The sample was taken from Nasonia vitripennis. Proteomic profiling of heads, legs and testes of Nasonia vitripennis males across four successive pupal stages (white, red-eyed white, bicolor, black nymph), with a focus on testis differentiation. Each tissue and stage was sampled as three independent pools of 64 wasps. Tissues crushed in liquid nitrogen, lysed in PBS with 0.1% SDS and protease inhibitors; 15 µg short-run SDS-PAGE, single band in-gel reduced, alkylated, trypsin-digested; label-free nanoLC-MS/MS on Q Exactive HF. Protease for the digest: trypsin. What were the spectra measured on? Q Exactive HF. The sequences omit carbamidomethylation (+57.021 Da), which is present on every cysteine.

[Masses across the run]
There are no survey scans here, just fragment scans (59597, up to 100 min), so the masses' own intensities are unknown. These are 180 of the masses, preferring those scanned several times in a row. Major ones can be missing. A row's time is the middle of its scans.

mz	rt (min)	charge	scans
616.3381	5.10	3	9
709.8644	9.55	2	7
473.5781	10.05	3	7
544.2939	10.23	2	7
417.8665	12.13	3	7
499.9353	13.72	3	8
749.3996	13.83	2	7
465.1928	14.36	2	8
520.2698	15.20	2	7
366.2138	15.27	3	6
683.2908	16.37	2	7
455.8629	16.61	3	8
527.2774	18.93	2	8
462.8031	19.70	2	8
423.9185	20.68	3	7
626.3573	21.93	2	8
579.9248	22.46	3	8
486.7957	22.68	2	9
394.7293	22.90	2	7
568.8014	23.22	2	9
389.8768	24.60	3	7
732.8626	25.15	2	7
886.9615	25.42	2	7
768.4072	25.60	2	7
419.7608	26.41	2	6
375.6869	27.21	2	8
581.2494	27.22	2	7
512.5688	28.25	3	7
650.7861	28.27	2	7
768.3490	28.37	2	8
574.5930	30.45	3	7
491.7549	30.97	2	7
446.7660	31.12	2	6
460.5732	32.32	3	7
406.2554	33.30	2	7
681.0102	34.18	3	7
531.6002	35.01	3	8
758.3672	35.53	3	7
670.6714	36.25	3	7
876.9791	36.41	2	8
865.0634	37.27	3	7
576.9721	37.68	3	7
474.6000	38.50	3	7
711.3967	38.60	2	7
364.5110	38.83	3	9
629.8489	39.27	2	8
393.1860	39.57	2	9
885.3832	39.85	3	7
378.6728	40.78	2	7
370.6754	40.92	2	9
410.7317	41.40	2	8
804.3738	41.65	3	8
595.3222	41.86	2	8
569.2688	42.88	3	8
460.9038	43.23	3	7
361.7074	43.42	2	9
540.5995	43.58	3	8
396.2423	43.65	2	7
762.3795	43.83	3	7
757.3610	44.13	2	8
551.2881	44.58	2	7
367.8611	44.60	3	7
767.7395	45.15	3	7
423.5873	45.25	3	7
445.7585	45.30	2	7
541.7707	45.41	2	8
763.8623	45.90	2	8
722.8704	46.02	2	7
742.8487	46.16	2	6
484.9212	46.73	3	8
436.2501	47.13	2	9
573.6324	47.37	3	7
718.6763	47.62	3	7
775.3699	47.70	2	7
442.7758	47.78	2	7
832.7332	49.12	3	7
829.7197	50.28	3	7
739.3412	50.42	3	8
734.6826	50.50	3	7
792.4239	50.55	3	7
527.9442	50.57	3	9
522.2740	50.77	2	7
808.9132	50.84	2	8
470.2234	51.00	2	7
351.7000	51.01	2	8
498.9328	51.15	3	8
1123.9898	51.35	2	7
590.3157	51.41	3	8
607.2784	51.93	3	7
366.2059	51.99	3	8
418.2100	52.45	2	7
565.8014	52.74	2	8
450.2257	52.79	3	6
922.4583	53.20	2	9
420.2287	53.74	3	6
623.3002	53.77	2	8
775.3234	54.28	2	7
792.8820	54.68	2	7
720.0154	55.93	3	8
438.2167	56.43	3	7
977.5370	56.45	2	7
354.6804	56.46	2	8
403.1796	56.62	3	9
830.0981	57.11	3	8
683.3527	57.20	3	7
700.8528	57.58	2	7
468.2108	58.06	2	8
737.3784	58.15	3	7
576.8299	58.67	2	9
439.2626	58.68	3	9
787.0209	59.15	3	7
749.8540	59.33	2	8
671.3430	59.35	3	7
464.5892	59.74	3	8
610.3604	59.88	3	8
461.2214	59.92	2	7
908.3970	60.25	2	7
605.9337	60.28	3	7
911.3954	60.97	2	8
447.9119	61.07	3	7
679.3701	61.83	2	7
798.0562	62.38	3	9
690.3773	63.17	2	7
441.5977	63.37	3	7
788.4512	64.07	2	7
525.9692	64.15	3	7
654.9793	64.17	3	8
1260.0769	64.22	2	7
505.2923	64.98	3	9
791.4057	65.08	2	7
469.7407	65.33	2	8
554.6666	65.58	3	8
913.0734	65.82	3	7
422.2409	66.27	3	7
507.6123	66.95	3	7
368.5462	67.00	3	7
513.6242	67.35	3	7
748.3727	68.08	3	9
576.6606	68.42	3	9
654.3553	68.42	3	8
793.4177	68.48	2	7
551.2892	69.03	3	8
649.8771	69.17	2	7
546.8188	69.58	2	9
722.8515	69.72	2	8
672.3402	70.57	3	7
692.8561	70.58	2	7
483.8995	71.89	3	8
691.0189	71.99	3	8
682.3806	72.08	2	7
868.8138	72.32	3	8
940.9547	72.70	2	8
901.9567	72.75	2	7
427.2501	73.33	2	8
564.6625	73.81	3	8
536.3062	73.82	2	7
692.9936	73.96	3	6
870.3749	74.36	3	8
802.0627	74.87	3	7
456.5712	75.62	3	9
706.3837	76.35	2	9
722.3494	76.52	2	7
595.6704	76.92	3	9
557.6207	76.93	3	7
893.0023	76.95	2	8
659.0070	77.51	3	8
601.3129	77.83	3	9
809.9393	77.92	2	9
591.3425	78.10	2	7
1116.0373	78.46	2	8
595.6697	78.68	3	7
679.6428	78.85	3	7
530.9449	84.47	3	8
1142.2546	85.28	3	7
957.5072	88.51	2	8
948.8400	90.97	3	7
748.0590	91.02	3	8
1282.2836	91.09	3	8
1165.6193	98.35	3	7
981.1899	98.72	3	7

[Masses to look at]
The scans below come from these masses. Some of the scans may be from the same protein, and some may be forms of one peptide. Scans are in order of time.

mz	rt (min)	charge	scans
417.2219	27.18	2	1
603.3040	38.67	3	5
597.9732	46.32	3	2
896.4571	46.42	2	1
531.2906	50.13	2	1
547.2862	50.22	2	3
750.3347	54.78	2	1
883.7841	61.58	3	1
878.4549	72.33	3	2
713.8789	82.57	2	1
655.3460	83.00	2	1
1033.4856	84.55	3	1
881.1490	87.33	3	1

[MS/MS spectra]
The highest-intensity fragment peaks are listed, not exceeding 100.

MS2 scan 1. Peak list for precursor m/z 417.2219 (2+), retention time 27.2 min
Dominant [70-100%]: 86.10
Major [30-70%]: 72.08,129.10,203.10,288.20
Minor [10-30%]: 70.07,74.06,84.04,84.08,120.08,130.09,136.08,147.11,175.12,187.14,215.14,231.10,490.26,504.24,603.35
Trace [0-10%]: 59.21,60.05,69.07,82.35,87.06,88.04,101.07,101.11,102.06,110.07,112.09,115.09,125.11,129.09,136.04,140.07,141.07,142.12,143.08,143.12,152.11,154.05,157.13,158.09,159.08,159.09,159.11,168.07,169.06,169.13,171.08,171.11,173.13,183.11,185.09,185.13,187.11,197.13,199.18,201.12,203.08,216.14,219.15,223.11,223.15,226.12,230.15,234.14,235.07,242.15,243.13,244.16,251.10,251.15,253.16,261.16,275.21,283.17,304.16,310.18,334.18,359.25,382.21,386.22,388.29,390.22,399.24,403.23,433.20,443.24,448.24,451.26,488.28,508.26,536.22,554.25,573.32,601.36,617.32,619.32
Explained peaks: 175.12 = y1+ +R, 288.20 = y2+ +I, 403.23 = y3+ +D, 490.26 = y4+ +S, 603.35 = y5+ +I, 231.10 = b2+ +TE, 158.09 = y1-NH3+, 74.06 = a1+, 203.10 = a2+, 60.05 = Imm-S, 84.04 = Imm-E-H2O, 86.10 = Imm-L/I, 88.04 = Imm-D, 102.06 = Imm-E, 112.09 = Imm-R-NH3
Possible sequences:
- TEISDIR (95%)
From: cAMP-dependent protein kinase type II regulatory subunit (A0A7M7QZ71)

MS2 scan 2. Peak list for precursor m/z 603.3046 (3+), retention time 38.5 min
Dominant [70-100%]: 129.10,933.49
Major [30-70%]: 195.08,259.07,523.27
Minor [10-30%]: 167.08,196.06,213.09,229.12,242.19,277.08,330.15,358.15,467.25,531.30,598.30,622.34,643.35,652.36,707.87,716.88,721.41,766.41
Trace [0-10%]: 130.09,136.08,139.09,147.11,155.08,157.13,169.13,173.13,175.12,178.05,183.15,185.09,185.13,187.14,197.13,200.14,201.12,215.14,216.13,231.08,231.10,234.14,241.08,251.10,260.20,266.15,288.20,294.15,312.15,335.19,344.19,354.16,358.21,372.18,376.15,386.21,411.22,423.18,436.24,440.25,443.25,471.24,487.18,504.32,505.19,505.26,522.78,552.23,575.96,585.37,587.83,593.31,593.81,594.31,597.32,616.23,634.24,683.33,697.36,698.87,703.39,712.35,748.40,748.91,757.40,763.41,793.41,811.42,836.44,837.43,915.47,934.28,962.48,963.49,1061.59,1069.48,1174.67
Explained peaks: 147.11 = y1+ +K, 234.14 = y2+ +S, 335.19 = y3+ +T, 436.24 = y4+ +T, 523.27 = y5+ +S, 622.34 = y6+ +V, 721.41 = y7+ +V, 836.44 = y8+ +D, 933.49 = y9+ +P, 467.25 = y9++, 1061.59 = y10+ +K, 531.30 = y10++, 1174.67 = y11+ +L, 587.83 = y11++, 652.36 = y12++ +E, 716.88 = y13++ +E, 766.41 = y14++ +V, 277.08 = b2+ +EM(ox), 376.15 = b3+ +V, 505.19 = b4+ +E, 634.24 = b5+ +E, 129.10 = y1-H2O+, 130.09 = y1-NH3+, 216.13 = y2-H2O+, 505.26 = y5-H2O+, 703.39 = y7-H2O+, 915.47 = y9-H2O+, 522.78 = y10-NH3++, 643.35 = y12-H2O++, 707.87 = y13-H2O++, 757.40 = y14-H2O++, 213.09 = b2-CH4SO+, 259.07 = b2-H2O+, 312.15 = b3-CH4SO+, 487.18 = b4-H2O+, 616.23 = b5-H2O+, 811.42 = b7-CH4SO+, 1069.48 = b9-H2O+, 201.12 = int VE-CO, 229.12 = int VE, 242.19 = int LK, 354.16 = int EEL-H2O, 372.18 = int EEL, 411.22 = int PDVV, 440.25 = int KPDV, 471.24 = int VEEL
Possible sequences:
- EM(ox)VEELKPDVVSTTSK (99%)
From: Small ribosomal subunit protein RACK1 (100117752, A0A7M7QRJ8)

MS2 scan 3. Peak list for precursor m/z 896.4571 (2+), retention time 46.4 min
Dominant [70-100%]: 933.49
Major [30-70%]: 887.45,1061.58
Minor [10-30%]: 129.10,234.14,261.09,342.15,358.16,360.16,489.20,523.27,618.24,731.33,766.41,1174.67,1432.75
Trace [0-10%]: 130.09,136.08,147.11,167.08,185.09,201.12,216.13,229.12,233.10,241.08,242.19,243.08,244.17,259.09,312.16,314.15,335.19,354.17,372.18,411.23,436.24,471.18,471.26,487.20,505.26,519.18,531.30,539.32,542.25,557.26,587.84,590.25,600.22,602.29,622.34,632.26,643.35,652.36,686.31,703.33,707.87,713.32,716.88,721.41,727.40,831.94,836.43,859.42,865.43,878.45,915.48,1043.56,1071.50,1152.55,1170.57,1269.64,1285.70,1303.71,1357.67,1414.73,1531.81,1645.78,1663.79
Relative to scan 2, this peptide measures about 15.99 Da lighter. The peaks in common include scan 2's y9+, y10+, y10++, y11+, y11++, y12++, y13++ and y14++. Moved by the same mass: scan 2's b2+ to 261.09, b3+ to 360.16, b4+ to 489.20, b5+ to 618.24.
Explained peaks: 147.11 = y1+ +K, 234.14 = y2+ +S, 335.19 = y3+ +T, 436.24 = y4+ +T, 523.27 = y5+ +S, 622.34 = y6+ +V, 721.41 = y7+ +V, 836.43 = y8+ +D, 933.49 = y9+ +P, 1061.58 = y10+ +K, 531.30 = y10++, 1174.67 = y11+ +L, 587.84 = y11++, 1303.71 = y12+ +E, 652.36 = y12++, 1432.75 = y13+ +E, 716.88 = y13++, 1531.81 = y14+ +V, 766.41 = y14++, 831.94 = y15++ +M, 261.09 = b2+ +EM, 360.16 = b3+ +V, 489.20 = b4+ +E, 618.24 = b5+ +E, 731.33 = b6+ +L, 859.42 = b7+ +K, 1071.50 = b9+ +PD, 1170.57 = b10+ +V, 1269.64 = b11+ +V, 1645.78 = b15+, 129.10 = y1-H2O+, 130.09 = y1-NH3+, 216.13 = y2-H2O+, 505.26 = y5-H2O+, 915.48 = y9-H2O+, 1043.56 = y10-H2O+, 1285.70 = y12-H2O+, 643.35 = y12-H2O++, 1414.73 = y13-H2O+, 707.87 = y13-H2O++, 243.08 = b2-H2O+, 342.15 = b3-H2O+, 713.32 = b6-H2O+, 1152.55 = b10-H2O+, 233.10 = a2+, 590.25 = a5+, 703.33 = a6+, 887.45 = precursor-H2O++, 201.12 = int VE-CO, 229.12 = int VE, 241.08 = int EE-H2O, 242.19 = int LK, 259.09 = int EE, 312.16 = int PDV, 358.16 = int VEE, 372.18 = int EEL, 411.23 = int PDVV
Possible sequences:
- EMVEELKPDVVSTTSK (99%)
From: Small ribosomal subunit protein RACK1 (100117752, A0A7M7QRJ8)

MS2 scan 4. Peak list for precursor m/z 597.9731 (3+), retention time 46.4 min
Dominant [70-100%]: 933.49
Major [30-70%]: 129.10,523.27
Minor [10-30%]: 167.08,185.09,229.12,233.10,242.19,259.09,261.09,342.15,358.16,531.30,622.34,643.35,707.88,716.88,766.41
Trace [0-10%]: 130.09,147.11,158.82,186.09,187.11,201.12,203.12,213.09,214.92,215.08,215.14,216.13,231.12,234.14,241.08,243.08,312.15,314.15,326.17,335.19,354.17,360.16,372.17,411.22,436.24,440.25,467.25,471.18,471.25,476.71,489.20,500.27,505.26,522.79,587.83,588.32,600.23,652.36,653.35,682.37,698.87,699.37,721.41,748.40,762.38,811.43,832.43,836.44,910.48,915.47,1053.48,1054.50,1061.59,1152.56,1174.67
Same neutral mass as scan 3, in a different charge state and at about the same time. Recurring here: that scan's y9+, y10+, y10++, y11+, y11++, y12++, y13++ and y14++.
Explained peaks: 147.11 = y1+ +K, 234.14 = y2+ +S, 335.19 = y3+ +T, 436.24 = y4+ +T, 523.27 = y5+ +S, 622.34 = y6+ +V, 721.41 = y7+ +V, 836.44 = y8+ +D, 933.49 = y9+ +P, 467.25 = y9++, 1061.59 = y10+ +K, 531.30 = y10++, 1174.67 = y11+ +L, 587.83 = y11++, 652.36 = y12++ +E, 716.88 = y13++ +E, 766.41 = y14++ +V, 261.09 = b2+ +EM, 360.16 = b3+ +V, 489.20 = b4+ +E, 129.10 = y1-H2O+, 130.09 = y1-NH3+, 216.13 = y2-H2O+, 505.26 = y5-H2O+, 915.47 = y9-H2O+, 522.79 = y10-NH3++, 643.35 = y12-H2O++, 707.88 = y13-H2O++, 243.08 = b2-H2O+, 342.15 = b3-H2O+, 471.18 = b4-H2O+, 600.23 = b5-H2O+, 1053.48 = b9-H2O+, 1152.56 = b10-H2O+, 233.10 = a2+, 185.09 = int PD-CO, 187.11 = int VS, 201.12 = int VE-CO, 203.12 = int MV-CO, 213.09 = int PD, 229.12 = int VE, 231.12 = int MV, 241.08 = int EE-H2O, 242.19 = int LK, 259.09 = int EE, 312.15 = int PDV, 354.17 = int EEL-H2O, 358.16 = int VEE, 372.17 = int EEL, 411.22 = int PDVV, 440.25 = int KPDV, 500.27 = int EELK, 186.09 = int PD-CO isotope
Possible sequences:
- EMVEELKPDVVSTTSK (99%)
From: Small ribosomal subunit protein RACK1 (100117752, A0A7M7QRJ8)

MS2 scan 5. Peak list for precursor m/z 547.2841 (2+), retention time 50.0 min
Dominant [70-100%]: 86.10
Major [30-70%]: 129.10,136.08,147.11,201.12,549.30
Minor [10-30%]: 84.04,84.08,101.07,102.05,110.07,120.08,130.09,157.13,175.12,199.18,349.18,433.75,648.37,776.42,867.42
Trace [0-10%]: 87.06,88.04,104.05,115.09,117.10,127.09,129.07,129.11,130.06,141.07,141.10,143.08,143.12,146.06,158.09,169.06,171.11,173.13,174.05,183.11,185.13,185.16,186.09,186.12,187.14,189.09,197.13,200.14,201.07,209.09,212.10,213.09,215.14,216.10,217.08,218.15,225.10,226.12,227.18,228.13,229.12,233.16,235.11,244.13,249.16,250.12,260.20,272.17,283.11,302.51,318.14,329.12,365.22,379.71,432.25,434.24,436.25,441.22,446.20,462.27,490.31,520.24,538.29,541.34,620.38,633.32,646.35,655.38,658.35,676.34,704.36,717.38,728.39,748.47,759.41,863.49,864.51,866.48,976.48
Explained peaks: 175.12 = y1+ +R, 349.18 = y3+ +SS, 462.27 = y4+ +I, 549.30 = y5+ +S, 648.37 = y6+ +V, 776.42 = y7+ +Q, 318.14 = b2+ +VW(diox), 446.20 = b3+ +Q, 158.09 = y1-NH3+, 379.71 = y7-H2O++, 976.48 = y8-H2O+, 84.04 = Imm-Q-NH3, 86.10 = Imm-L/I, 101.07 = Imm-Q, 129.11 = Imm-R
Possible sequences:
- VW(diox)QVSISSR (90%)
From: Small ribosomal subunit protein RACK1 (100117752, A0A7M7QRJ8)

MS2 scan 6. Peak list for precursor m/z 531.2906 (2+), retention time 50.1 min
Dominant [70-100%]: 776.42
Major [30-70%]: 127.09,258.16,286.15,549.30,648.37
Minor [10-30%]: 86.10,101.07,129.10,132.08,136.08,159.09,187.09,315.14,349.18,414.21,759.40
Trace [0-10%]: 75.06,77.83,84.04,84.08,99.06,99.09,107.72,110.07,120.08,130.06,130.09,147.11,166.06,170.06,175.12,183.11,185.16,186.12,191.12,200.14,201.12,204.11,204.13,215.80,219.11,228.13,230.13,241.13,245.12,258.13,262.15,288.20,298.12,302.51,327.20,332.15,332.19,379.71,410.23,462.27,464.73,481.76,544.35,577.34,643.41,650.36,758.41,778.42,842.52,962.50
Compared with scan 5, this peptide measures about 31.99 Da lighter. The peaks in common include scan 5's y1+, y3+, y4+, y5+, y6+ and y7+. Shifted by that mass: that scan's b2+ to 286.15, b3+ to 414.21.
Explained peaks: 175.12 = y1+ +R, 262.15 = y2+ +S, 349.18 = y3+ +S, 462.27 = y4+ +I, 549.30 = y5+ +S, 648.37 = y6+ +V, 776.42 = y7+ +Q, 962.50 = y8+ +W, 481.76 = y8++, 286.15 = b2+ +VW, 414.21 = b3+ +Q, 245.12 = y2-NH3+, 332.15 = y3-NH3+, 758.41 = y7-H2O+, 759.40 = y7-NH3+, 379.71 = y7-H2O++, 258.16 = a2+, 183.11 = int SI-H2O, 200.14 = int QV-CO, 201.12 = int SI, 228.13 = int QV, 315.14 = int WQ, 84.04 = Imm-Q-NH3, 86.10 = Imm-L/I, 101.07 = Imm-Q, 159.09 = Imm-W
Possible sequences:
- VWQVSISSR (99%)
From: Small ribosomal subunit protein RACK1 (100117752, A0A7M7QRJ8)

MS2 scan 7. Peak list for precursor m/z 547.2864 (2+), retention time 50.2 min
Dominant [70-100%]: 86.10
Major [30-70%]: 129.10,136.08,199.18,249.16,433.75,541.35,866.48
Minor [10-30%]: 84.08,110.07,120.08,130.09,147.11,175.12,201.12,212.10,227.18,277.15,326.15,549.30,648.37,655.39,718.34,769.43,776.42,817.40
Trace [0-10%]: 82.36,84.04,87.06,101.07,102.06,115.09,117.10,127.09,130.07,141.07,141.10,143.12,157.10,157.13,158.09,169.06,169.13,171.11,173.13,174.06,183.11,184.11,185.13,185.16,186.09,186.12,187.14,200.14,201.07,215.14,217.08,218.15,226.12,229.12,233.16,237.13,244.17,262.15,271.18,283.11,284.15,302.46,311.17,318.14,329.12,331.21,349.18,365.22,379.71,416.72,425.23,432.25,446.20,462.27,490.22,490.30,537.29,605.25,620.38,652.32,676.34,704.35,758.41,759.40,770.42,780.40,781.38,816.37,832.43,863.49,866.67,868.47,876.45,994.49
The same precursor as scan 5 and at about the same time. Shared peaks include that scan's b2+, b3+, y1+, y3+, y4+, y5+, y6+ and y7+.
Explained peaks: 175.12 = y1+ +R, 262.15 = y2+ +S, 349.18 = y3+ +S, 462.27 = y4+ +I, 549.30 = y5+ +S, 648.37 = y6+ +V, 776.42 = y7+ +Q, 994.49 = y8+ +W(diox), 318.14 = b2+ +VW(diox), 446.20 = b3+ +Q, 158.09 = y1-NH3+, 758.41 = y7-H2O+, 759.40 = y7-NH3+, 379.71 = y7-H2O++, 84.04 = Imm-Q-NH3, 86.10 = Imm-L/I, 101.07 = Imm-Q
Possible sequences:
- VW(diox)QVSISSR (90%)
From: Small ribosomal subunit protein RACK1 (100117752, A0A7M7QRJ8)

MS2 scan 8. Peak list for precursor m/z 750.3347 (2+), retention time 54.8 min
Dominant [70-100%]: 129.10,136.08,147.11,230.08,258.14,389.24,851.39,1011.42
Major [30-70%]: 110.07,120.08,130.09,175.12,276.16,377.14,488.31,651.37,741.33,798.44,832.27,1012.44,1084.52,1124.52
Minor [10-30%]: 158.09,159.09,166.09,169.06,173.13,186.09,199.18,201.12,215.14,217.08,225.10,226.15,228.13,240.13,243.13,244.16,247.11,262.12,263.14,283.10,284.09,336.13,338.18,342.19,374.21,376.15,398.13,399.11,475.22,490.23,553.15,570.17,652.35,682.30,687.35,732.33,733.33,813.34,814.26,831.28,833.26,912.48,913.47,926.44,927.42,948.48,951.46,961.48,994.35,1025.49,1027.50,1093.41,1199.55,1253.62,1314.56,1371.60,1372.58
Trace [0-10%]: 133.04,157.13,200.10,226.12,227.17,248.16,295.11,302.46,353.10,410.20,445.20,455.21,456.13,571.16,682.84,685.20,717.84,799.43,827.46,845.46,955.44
Explained peaks: 147.11 = y1+ +K, 276.16 = y2+ +E, 389.24 = y3+ +I, 488.31 = y4+ +V, 651.37 = y5+ +Y, 798.44 = y6+ +F, 912.48 = y7+ +N, 1027.50 = y8+ +D, 1084.52 = y9+ +G, 1199.55 = y10+ +D, 1314.56 = y11+ +D, 1371.60 = y12+ +G, 186.09 = b2+ +QG, 129.10 = y1-H2O+, 130.09 = y1-NH3+, 258.14 = y2-H2O+, 169.06 = b2-NH3+, 283.10 = b3-H2O+, 284.09 = b3-NH3+, 398.13 = b4-H2O+, 399.11 = b4-NH3+, 456.13 = b5-NH3+, 570.17 = b6-H2O+, 571.16 = b6-NH3+, 685.20 = b7-NH3+, 831.28 = b8-H2O+, 832.27 = b8-NH3+, 994.35 = b9-H2O+, 1093.41 = b10-H2O+, 158.09 = a2+, 741.33 = precursor-H2O++, 215.14 = int IE-CO, 230.08 = int DN, 243.13 = int IE, 262.12 = int NF, 263.14 = int YV, 377.14 = int DNF, 120.08 = Imm-F, 136.08 = Imm-Y
Possible sequences:
- QGDDGDNFYVIEK (99%)
From: cAMP-dependent protein kinase type II regulatory subunit (A0A7M7QZ71)

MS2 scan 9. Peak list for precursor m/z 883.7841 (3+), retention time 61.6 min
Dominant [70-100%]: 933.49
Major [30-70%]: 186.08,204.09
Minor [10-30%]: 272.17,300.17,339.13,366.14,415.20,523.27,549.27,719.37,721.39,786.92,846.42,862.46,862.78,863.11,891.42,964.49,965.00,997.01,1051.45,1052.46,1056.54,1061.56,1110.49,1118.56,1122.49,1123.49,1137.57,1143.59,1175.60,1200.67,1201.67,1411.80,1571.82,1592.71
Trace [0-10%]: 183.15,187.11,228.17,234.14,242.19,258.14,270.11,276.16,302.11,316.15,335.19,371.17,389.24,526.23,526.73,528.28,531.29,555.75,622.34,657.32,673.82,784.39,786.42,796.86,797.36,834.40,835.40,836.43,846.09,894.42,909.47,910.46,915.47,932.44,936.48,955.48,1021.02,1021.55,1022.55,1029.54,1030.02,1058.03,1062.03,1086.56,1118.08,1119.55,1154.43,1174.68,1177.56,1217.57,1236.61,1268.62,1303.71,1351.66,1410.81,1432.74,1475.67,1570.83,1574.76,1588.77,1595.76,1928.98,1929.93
Compared with scan 2, the neutral mass is about 841.44 Da heavier. Shared peaks include scan 2's y2+, y3+, y5+, y6+, y8+, y9+, y10++ and y11+. Shifted by that mass: scan 2's b3+ to 1217.57 (b10+ here), b5+ to 1475.67 (b12+ here).
Explained peaks: 234.14 = y2+ +SK, 335.19 = y3+ +T, 523.27 = y5+ +ST, 622.34 = y6+ +V, 836.43 = y8+ +DV, 933.49 = y9+ +P, 1061.56 = y10+ +K, 531.29 = y10++, 1174.68 = y11+ +L, 1303.71 = y12+ +E, 1432.74 = y13+ +E, 997.01 = y18++, 1118.08 = y20++ +LE, 1175.60 = y21++ +D, 1268.62 = y22++ +W, 846.09 = y22+++, 300.17 = b2+ +IW, 415.20 = b3+ +D, 528.28 = b4+ +L, 657.32 = b5+ +E, 1217.57 = b10+, 673.82 = b11++ +E, 1475.67 = b12+ +E, 1588.77 = b13+ +L, 915.47 = y9-H2O+, 1143.59 = y21-CH4SO++, 272.17 = a2+, 846.42 = y22+++ isotope
Possible sequences:
- IWDLEGKEM(ox)VEELKPDVVSTTSK (99%)
From: Small ribosomal subunit protein RACK1 (100117752, A0A7M7QRJ8)

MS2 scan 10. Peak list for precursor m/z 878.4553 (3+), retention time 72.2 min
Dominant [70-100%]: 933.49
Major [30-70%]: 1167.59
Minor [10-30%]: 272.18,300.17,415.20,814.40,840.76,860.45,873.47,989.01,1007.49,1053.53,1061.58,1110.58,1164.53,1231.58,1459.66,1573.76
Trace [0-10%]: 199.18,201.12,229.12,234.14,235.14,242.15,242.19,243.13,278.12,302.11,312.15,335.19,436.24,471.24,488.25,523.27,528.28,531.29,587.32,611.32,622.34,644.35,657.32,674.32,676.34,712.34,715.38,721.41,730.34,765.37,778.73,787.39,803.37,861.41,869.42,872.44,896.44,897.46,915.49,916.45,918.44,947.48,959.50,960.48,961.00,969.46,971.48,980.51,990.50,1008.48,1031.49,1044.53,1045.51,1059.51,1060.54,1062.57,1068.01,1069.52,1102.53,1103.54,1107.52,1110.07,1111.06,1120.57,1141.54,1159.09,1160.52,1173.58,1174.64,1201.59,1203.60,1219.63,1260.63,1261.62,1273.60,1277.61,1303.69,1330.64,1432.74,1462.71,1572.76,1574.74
Against scan 9, the neutral mass is about 15.99 Da lighter. Shared peaks include that scan's y3+, y5+, y6+, y9+, y10+, y10++, y12+ and y13+. Shifted by that mass, divided by the ion's charge: scan 9's b10+ to 1201.59, b12+ to 1459.66, b13+ to 1572.76, y18++ to 989.01, y20++ to 1110.07.
Explained peaks: 234.14 = y2+ +SK, 335.19 = y3+ +T, 436.24 = y4+ +T, 523.27 = y5+ +S, 622.34 = y6+ +V, 721.41 = y7+ +V, 933.49 = y9+ +PD, 1061.58 = y10+ +K, 531.29 = y10++, 1303.69 = y12+ +EL, 1432.74 = y13+ +E, 896.44 = y16++ +EMV, 989.01 = y18++ +GK, 1053.53 = y19++ +E, 1110.07 = y20++ +L, 1167.59 = y21++ +D, 778.73 = y21+++, 1260.63 = y22++ +W, 840.76 = y22+++, 300.17 = b2+ +IW, 415.20 = b3+ +D, 528.28 = b4+ +L, 657.32 = b5+ +E, 971.48 = b8+ +GKE, 1102.53 = b9+ +M, 1201.59 = b10+ +V, 1330.64 = b11+ +E, 1459.66 = b12+ +E, 730.34 = b12++, 1572.76 = b13+ +L, 915.49 = y9-H2O+, 916.45 = y9-NH3+, 980.51 = y18-NH3++, 1044.53 = y19-H2O++, 1159.09 = y21-NH3++, 272.18 = a2+, 872.44 = precursor-H2O+++, 201.12 = int DL-CO, 229.12 = int DL, 242.19 = int LK, 243.13 = int LE, 302.11 = int WD, 312.15 = int PDV, 471.24 = int VEEL, 488.25 = int KEMV, 1103.54 = b9+ isotope, 1110.58 = y20++ isotope, 1573.76 = b13+ isotope
Possible sequences:
- IWDLEGKEMVEELKPDVVSTTSK (99%)
From: Small ribosomal subunit protein RACK1 (100117752, A0A7M7QRJ8)

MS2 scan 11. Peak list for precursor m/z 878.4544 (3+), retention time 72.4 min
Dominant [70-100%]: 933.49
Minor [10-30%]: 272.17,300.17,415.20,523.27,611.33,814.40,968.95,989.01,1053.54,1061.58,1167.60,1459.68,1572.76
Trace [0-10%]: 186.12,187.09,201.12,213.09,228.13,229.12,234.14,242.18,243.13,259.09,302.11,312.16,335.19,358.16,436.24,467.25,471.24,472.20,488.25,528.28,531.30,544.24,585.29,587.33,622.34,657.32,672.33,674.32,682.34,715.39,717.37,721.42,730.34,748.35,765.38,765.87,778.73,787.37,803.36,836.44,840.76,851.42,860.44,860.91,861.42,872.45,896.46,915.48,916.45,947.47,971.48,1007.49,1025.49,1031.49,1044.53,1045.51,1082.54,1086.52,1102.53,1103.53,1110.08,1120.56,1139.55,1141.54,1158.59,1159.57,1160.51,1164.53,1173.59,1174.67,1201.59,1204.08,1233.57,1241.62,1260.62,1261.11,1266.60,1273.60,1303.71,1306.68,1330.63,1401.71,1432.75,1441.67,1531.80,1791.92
Same precursor as scan 10 and at about the same time. The peaks in common include scan 10's y16++, y18++, y19++, y20++, y21++, y21+++, y22++ and y22+++.
Explained peaks: 234.14 = y2+ +SK, 335.19 = y3+ +T, 436.24 = y4+ +T, 523.27 = y5+ +S, 622.34 = y6+ +V, 721.42 = y7+ +V, 836.44 = y8+ +D, 933.49 = y9+ +P, 467.25 = y9++, 1061.58 = y10+ +K, 531.30 = y10++, 1174.67 = y11+ +L, 1303.71 = y12+ +E, 1432.75 = y13+ +E, 1531.80 = y14+ +V, 1791.92 = y16+ +EM, 896.46 = y16++, 989.01 = y18++ +GK, 1053.54 = y19++ +E, 1110.08 = y20++ +L, 1167.60 = y21++ +D, 778.73 = y21+++, 1260.62 = y22++ +W, 840.76 = y22+++, 300.17 = b2+ +IW, 415.20 = b3+ +D, 528.28 = b4+ +L, 657.32 = b5+ +E, 971.48 = b8+ +GKE, 1102.53 = b9+ +M, 1201.59 = b10+ +V, 1330.63 = b11+ +E, 1459.68 = b12+ +E, 730.34 = b12++, 1572.76 = b13+ +L, 915.48 = y9-H2O+, 916.45 = y9-NH3+, 1044.53 = y19-H2O++, 1158.59 = y21-H2O++, 1441.67 = b12-H2O+, 272.17 = a2+, 872.45 = precursor-H2O+++, 186.12 = int GK, 201.12 = int DL-CO, 213.09 = int PD, 229.12 = int DL, 242.18 = int LK, 243.13 = int LE, 259.09 = int EE, 302.11 = int WD, 312.16 = int PDV, 358.16 = int DLE, 471.24 = int VEEL, 488.25 = int KEMV, 544.24 = int WDLE, 1103.53 = b9+ isotope
Possible sequences:
- IWDLEGKEMVEELKPDVVSTTSK (99%)
From: Small ribosomal subunit protein RACK1 (100117752, A0A7M7QRJ8)

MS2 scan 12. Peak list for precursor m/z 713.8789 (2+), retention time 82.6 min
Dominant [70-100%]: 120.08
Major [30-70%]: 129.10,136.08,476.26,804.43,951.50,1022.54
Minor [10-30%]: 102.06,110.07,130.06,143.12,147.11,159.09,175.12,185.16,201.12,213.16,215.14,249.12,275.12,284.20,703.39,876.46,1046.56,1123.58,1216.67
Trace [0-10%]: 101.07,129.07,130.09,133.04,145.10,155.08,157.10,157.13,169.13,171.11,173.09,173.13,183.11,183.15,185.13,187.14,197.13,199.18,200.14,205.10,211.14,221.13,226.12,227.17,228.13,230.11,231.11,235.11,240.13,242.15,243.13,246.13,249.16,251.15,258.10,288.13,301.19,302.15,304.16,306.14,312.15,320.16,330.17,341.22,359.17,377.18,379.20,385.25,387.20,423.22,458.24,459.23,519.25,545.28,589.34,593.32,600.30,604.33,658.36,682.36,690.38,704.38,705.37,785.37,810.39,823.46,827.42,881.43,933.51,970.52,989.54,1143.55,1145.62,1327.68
Explained peaks: 175.12 = y1+ +R, 379.20 = y3+ +GF, 589.34 = y5+ +LP, 703.39 = y6+ +N, 804.43 = y7+ +T, 1022.54 = y9+ +AF, 1123.58 = y10+ +T, 1327.68 = y12+ +GF, 157.10 = b2+ +VG, 304.16 = b3+ +F, 951.50 = b9+, 459.23 = y4-NH3+, 387.20 = b4-H2O+, 458.24 = b5-H2O+, 129.10 = a2+, 705.37 = precursor-NH3++, 288.13 = int GFT-H2O, 302.15 = int PGF, 306.14 = int GFT, 320.16 = int FTA, 377.18 = int GFTA, 120.08 = Imm-F
Possible sequences:
- VGFTAFTNLPGFR (99%)
From: J domain-containing protein (A0A7M7QC62)

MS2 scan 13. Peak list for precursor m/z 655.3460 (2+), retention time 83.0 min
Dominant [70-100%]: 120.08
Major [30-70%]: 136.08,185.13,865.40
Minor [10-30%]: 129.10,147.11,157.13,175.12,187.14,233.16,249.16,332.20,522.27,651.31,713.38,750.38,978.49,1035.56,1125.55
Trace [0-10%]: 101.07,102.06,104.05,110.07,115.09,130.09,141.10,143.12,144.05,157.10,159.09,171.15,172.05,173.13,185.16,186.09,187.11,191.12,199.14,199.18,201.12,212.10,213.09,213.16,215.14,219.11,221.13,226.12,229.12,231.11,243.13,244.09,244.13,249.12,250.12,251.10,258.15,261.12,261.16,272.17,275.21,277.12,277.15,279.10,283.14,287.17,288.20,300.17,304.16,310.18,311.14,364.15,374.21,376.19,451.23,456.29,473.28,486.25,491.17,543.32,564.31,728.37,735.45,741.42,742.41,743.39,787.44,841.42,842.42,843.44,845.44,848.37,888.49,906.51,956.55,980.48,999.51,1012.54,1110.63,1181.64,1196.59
Explained peaks: 175.12 = y1+ +R, 304.16 = y2+ +E, 451.23 = y3+ +F, 522.27 = y4+ +A, 651.31 = y5+ +E, 750.38 = y6+ +V, 865.40 = y7+ +D, 978.49 = y8+ +L, 1125.55 = y9+ +F, 1196.59 = y10+ +A, 185.13 = b2+ +LA, 332.20 = b3+ +F, 848.37 = y7-NH3+, 157.13 = a2+, 191.12 = int AF-CO, 201.12 = int LD-CO, 219.11 = int AF, 229.12 = int LD, 233.16 = int FL-CO, 249.12 = int FE-CO, 261.16 = int FL, 277.12 = int FE, 376.19 = int FLD, 102.06 = Imm-E, 120.08 = Imm-F
Possible sequences:
- LAFLDVEAFER (99%)
From: cAMP-dependent protein kinase type II regulatory subunit (A0A7M7QZ71)

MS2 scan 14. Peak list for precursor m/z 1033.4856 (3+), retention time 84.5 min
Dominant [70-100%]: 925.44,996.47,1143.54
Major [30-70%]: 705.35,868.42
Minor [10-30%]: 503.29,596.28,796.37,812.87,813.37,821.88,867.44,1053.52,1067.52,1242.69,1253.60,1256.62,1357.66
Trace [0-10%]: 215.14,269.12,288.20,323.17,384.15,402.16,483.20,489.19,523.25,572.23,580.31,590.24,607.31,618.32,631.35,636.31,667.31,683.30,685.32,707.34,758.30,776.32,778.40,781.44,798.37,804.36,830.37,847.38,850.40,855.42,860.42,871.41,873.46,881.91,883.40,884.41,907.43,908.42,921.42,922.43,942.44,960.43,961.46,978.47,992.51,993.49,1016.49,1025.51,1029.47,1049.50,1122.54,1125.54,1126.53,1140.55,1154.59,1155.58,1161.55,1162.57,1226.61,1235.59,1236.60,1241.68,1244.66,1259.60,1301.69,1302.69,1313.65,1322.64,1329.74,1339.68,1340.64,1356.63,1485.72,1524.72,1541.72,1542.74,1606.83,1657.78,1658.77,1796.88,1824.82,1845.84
Explained peaks: 288.20 = y2+ +IR, 503.29 = y4+ +NT, 618.32 = y5+ +D, 705.35 = y6+ +S, 868.42 = y7+ +Y, 925.44 = y8+ +G, 1143.54 = y10+ +FA, 1256.62 = y11+ +L, 1357.66 = y12+ +T, 1485.72 = y13+ +Q, 1542.74 = y14+ +G, 1657.78 = y15+ +D, 1845.84 = y17+ +ST, 1016.49 = y18++ +W, 523.25 = b5+, 796.37 = b7+ +CL, 883.40 = b8+ +S, 996.47 = b9+ +L, 1067.52 = b10+ +A, 1253.60 = b11+ +W, 1340.64 = b12+ +S, 850.40 = y7-H2O+, 907.43 = y8-H2O+, 908.42 = y8-NH3+, 1125.54 = y10-H2O+, 1126.53 = y10-NH3+, 1339.68 = y12-H2O+, 1524.72 = y14-H2O+, 871.41 = y16-NH3++, 978.47 = b9-H2O+, 1049.50 = b10-H2O+, 1235.59 = b11-H2O+, 1824.82 = b17-H2O+, 215.14 = int TL, 323.17 = int PPQ, 402.16 = int TDGQ, 483.20 = int PPQC, 596.28 = int PPQCL, 1236.60 = b11-H2O+ isotope
Possible sequences:
- AEPPQCLSLAWSTDGQTLFAGYSDNTIR (99%)
From: Small ribosomal subunit protein RACK1 (100117752, A0A7M7QRJ8)

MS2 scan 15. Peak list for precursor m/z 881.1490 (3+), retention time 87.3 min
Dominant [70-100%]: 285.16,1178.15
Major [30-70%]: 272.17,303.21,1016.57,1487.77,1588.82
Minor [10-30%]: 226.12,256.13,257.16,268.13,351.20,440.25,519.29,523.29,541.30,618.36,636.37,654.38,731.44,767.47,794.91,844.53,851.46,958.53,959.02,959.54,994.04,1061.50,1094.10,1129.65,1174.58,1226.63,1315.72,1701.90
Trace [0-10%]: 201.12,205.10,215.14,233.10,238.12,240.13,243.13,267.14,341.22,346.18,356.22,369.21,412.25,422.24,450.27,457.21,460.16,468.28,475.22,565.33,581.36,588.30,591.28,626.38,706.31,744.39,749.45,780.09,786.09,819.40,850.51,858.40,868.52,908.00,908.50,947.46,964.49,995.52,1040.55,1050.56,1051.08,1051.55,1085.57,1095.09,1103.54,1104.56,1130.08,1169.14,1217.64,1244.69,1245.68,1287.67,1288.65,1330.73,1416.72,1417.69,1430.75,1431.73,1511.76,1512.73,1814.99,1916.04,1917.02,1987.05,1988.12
Explained peaks: no assignments
Possible sequences: unknown
Part of the spectrum fits: TMLELINQLDGFDPR [z=2] - 233.10 = b2+, 272.17 = y2+, 346.18 = b3+, 475.22 = b4+, 588.30 = b5+, 591.28 = y5+, 706.31 = y6+, 819.40 = y7+, 947.46 = y8+, 1061.50 = y9+, 1174.58 = y10+, 1287.67 = y11+, 1416.72 = y12+

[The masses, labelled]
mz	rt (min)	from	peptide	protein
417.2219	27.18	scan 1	TEISDIR	cAMP-dependent protein kinase type II regulatory subunit (A0A7M7QZ71)
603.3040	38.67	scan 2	EM(ox)VEELKPDVVSTTSK	Small ribosomal subunit protein RACK1 (A0A7M7QRJ8)
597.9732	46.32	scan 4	EMVEELKPDVVSTTSK	Small ribosomal subunit protein RACK1 (A0A7M7QRJ8)
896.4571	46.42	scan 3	EMVEELKPDVVSTTSK	Small ribosomal subunit protein RACK1 (A0A7M7QRJ8)
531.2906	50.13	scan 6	VWQVSISSR	Small ribosomal subunit protein RACK1 (A0A7M7QRJ8)
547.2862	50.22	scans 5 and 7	VW(diox)QVSISSR	Small ribosomal subunit protein RACK1 (A0A7M7QRJ8)
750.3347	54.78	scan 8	QGDDGDNFYVIEK	cAMP-dependent protein kinase type II regulatory subunit (A0A7M7QZ71)
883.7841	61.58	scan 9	IWDLEGKEM(ox)VEELKPDVVSTTSK	Small ribosomal subunit protein RACK1 (A0A7M7QRJ8)
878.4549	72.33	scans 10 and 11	IWDLEGKEMVEELKPDVVSTTSK	Small ribosomal subunit protein RACK1 (A0A7M7QRJ8)
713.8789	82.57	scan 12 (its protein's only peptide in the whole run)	VGFTAFTNLPGFR	J domain-containing protein (A0A7M7QC62) (rests on one peptide)
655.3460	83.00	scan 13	LAFLDVEAFER	cAMP-dependent protein kinase type II regulatory subunit (A0A7M7QZ71)
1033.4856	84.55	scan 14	AEPPQCLSLAWSTDGQTLFAGYSDNTIR	Small ribosomal subunit protein RACK1 (A0A7M7QRJ8)
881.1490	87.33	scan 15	unassigned	-

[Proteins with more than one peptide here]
- Scans 1, 8 and 13: 3 peptides of cAMP-dependent protein kinase type II regulatory subunit (A0A7M7QZ71). These scans cover residues 209-221, 388-398 and 426-432 of its 432 residues.
- Scans 2, 3, 4, 5, 6, 7, 9, 10, 11 and 14: 4 peptides of Small ribosomal subunit protein RACK1 (100117752, A0A7M7QRJ8). These scans cover residues 258-317 of its 317 residues.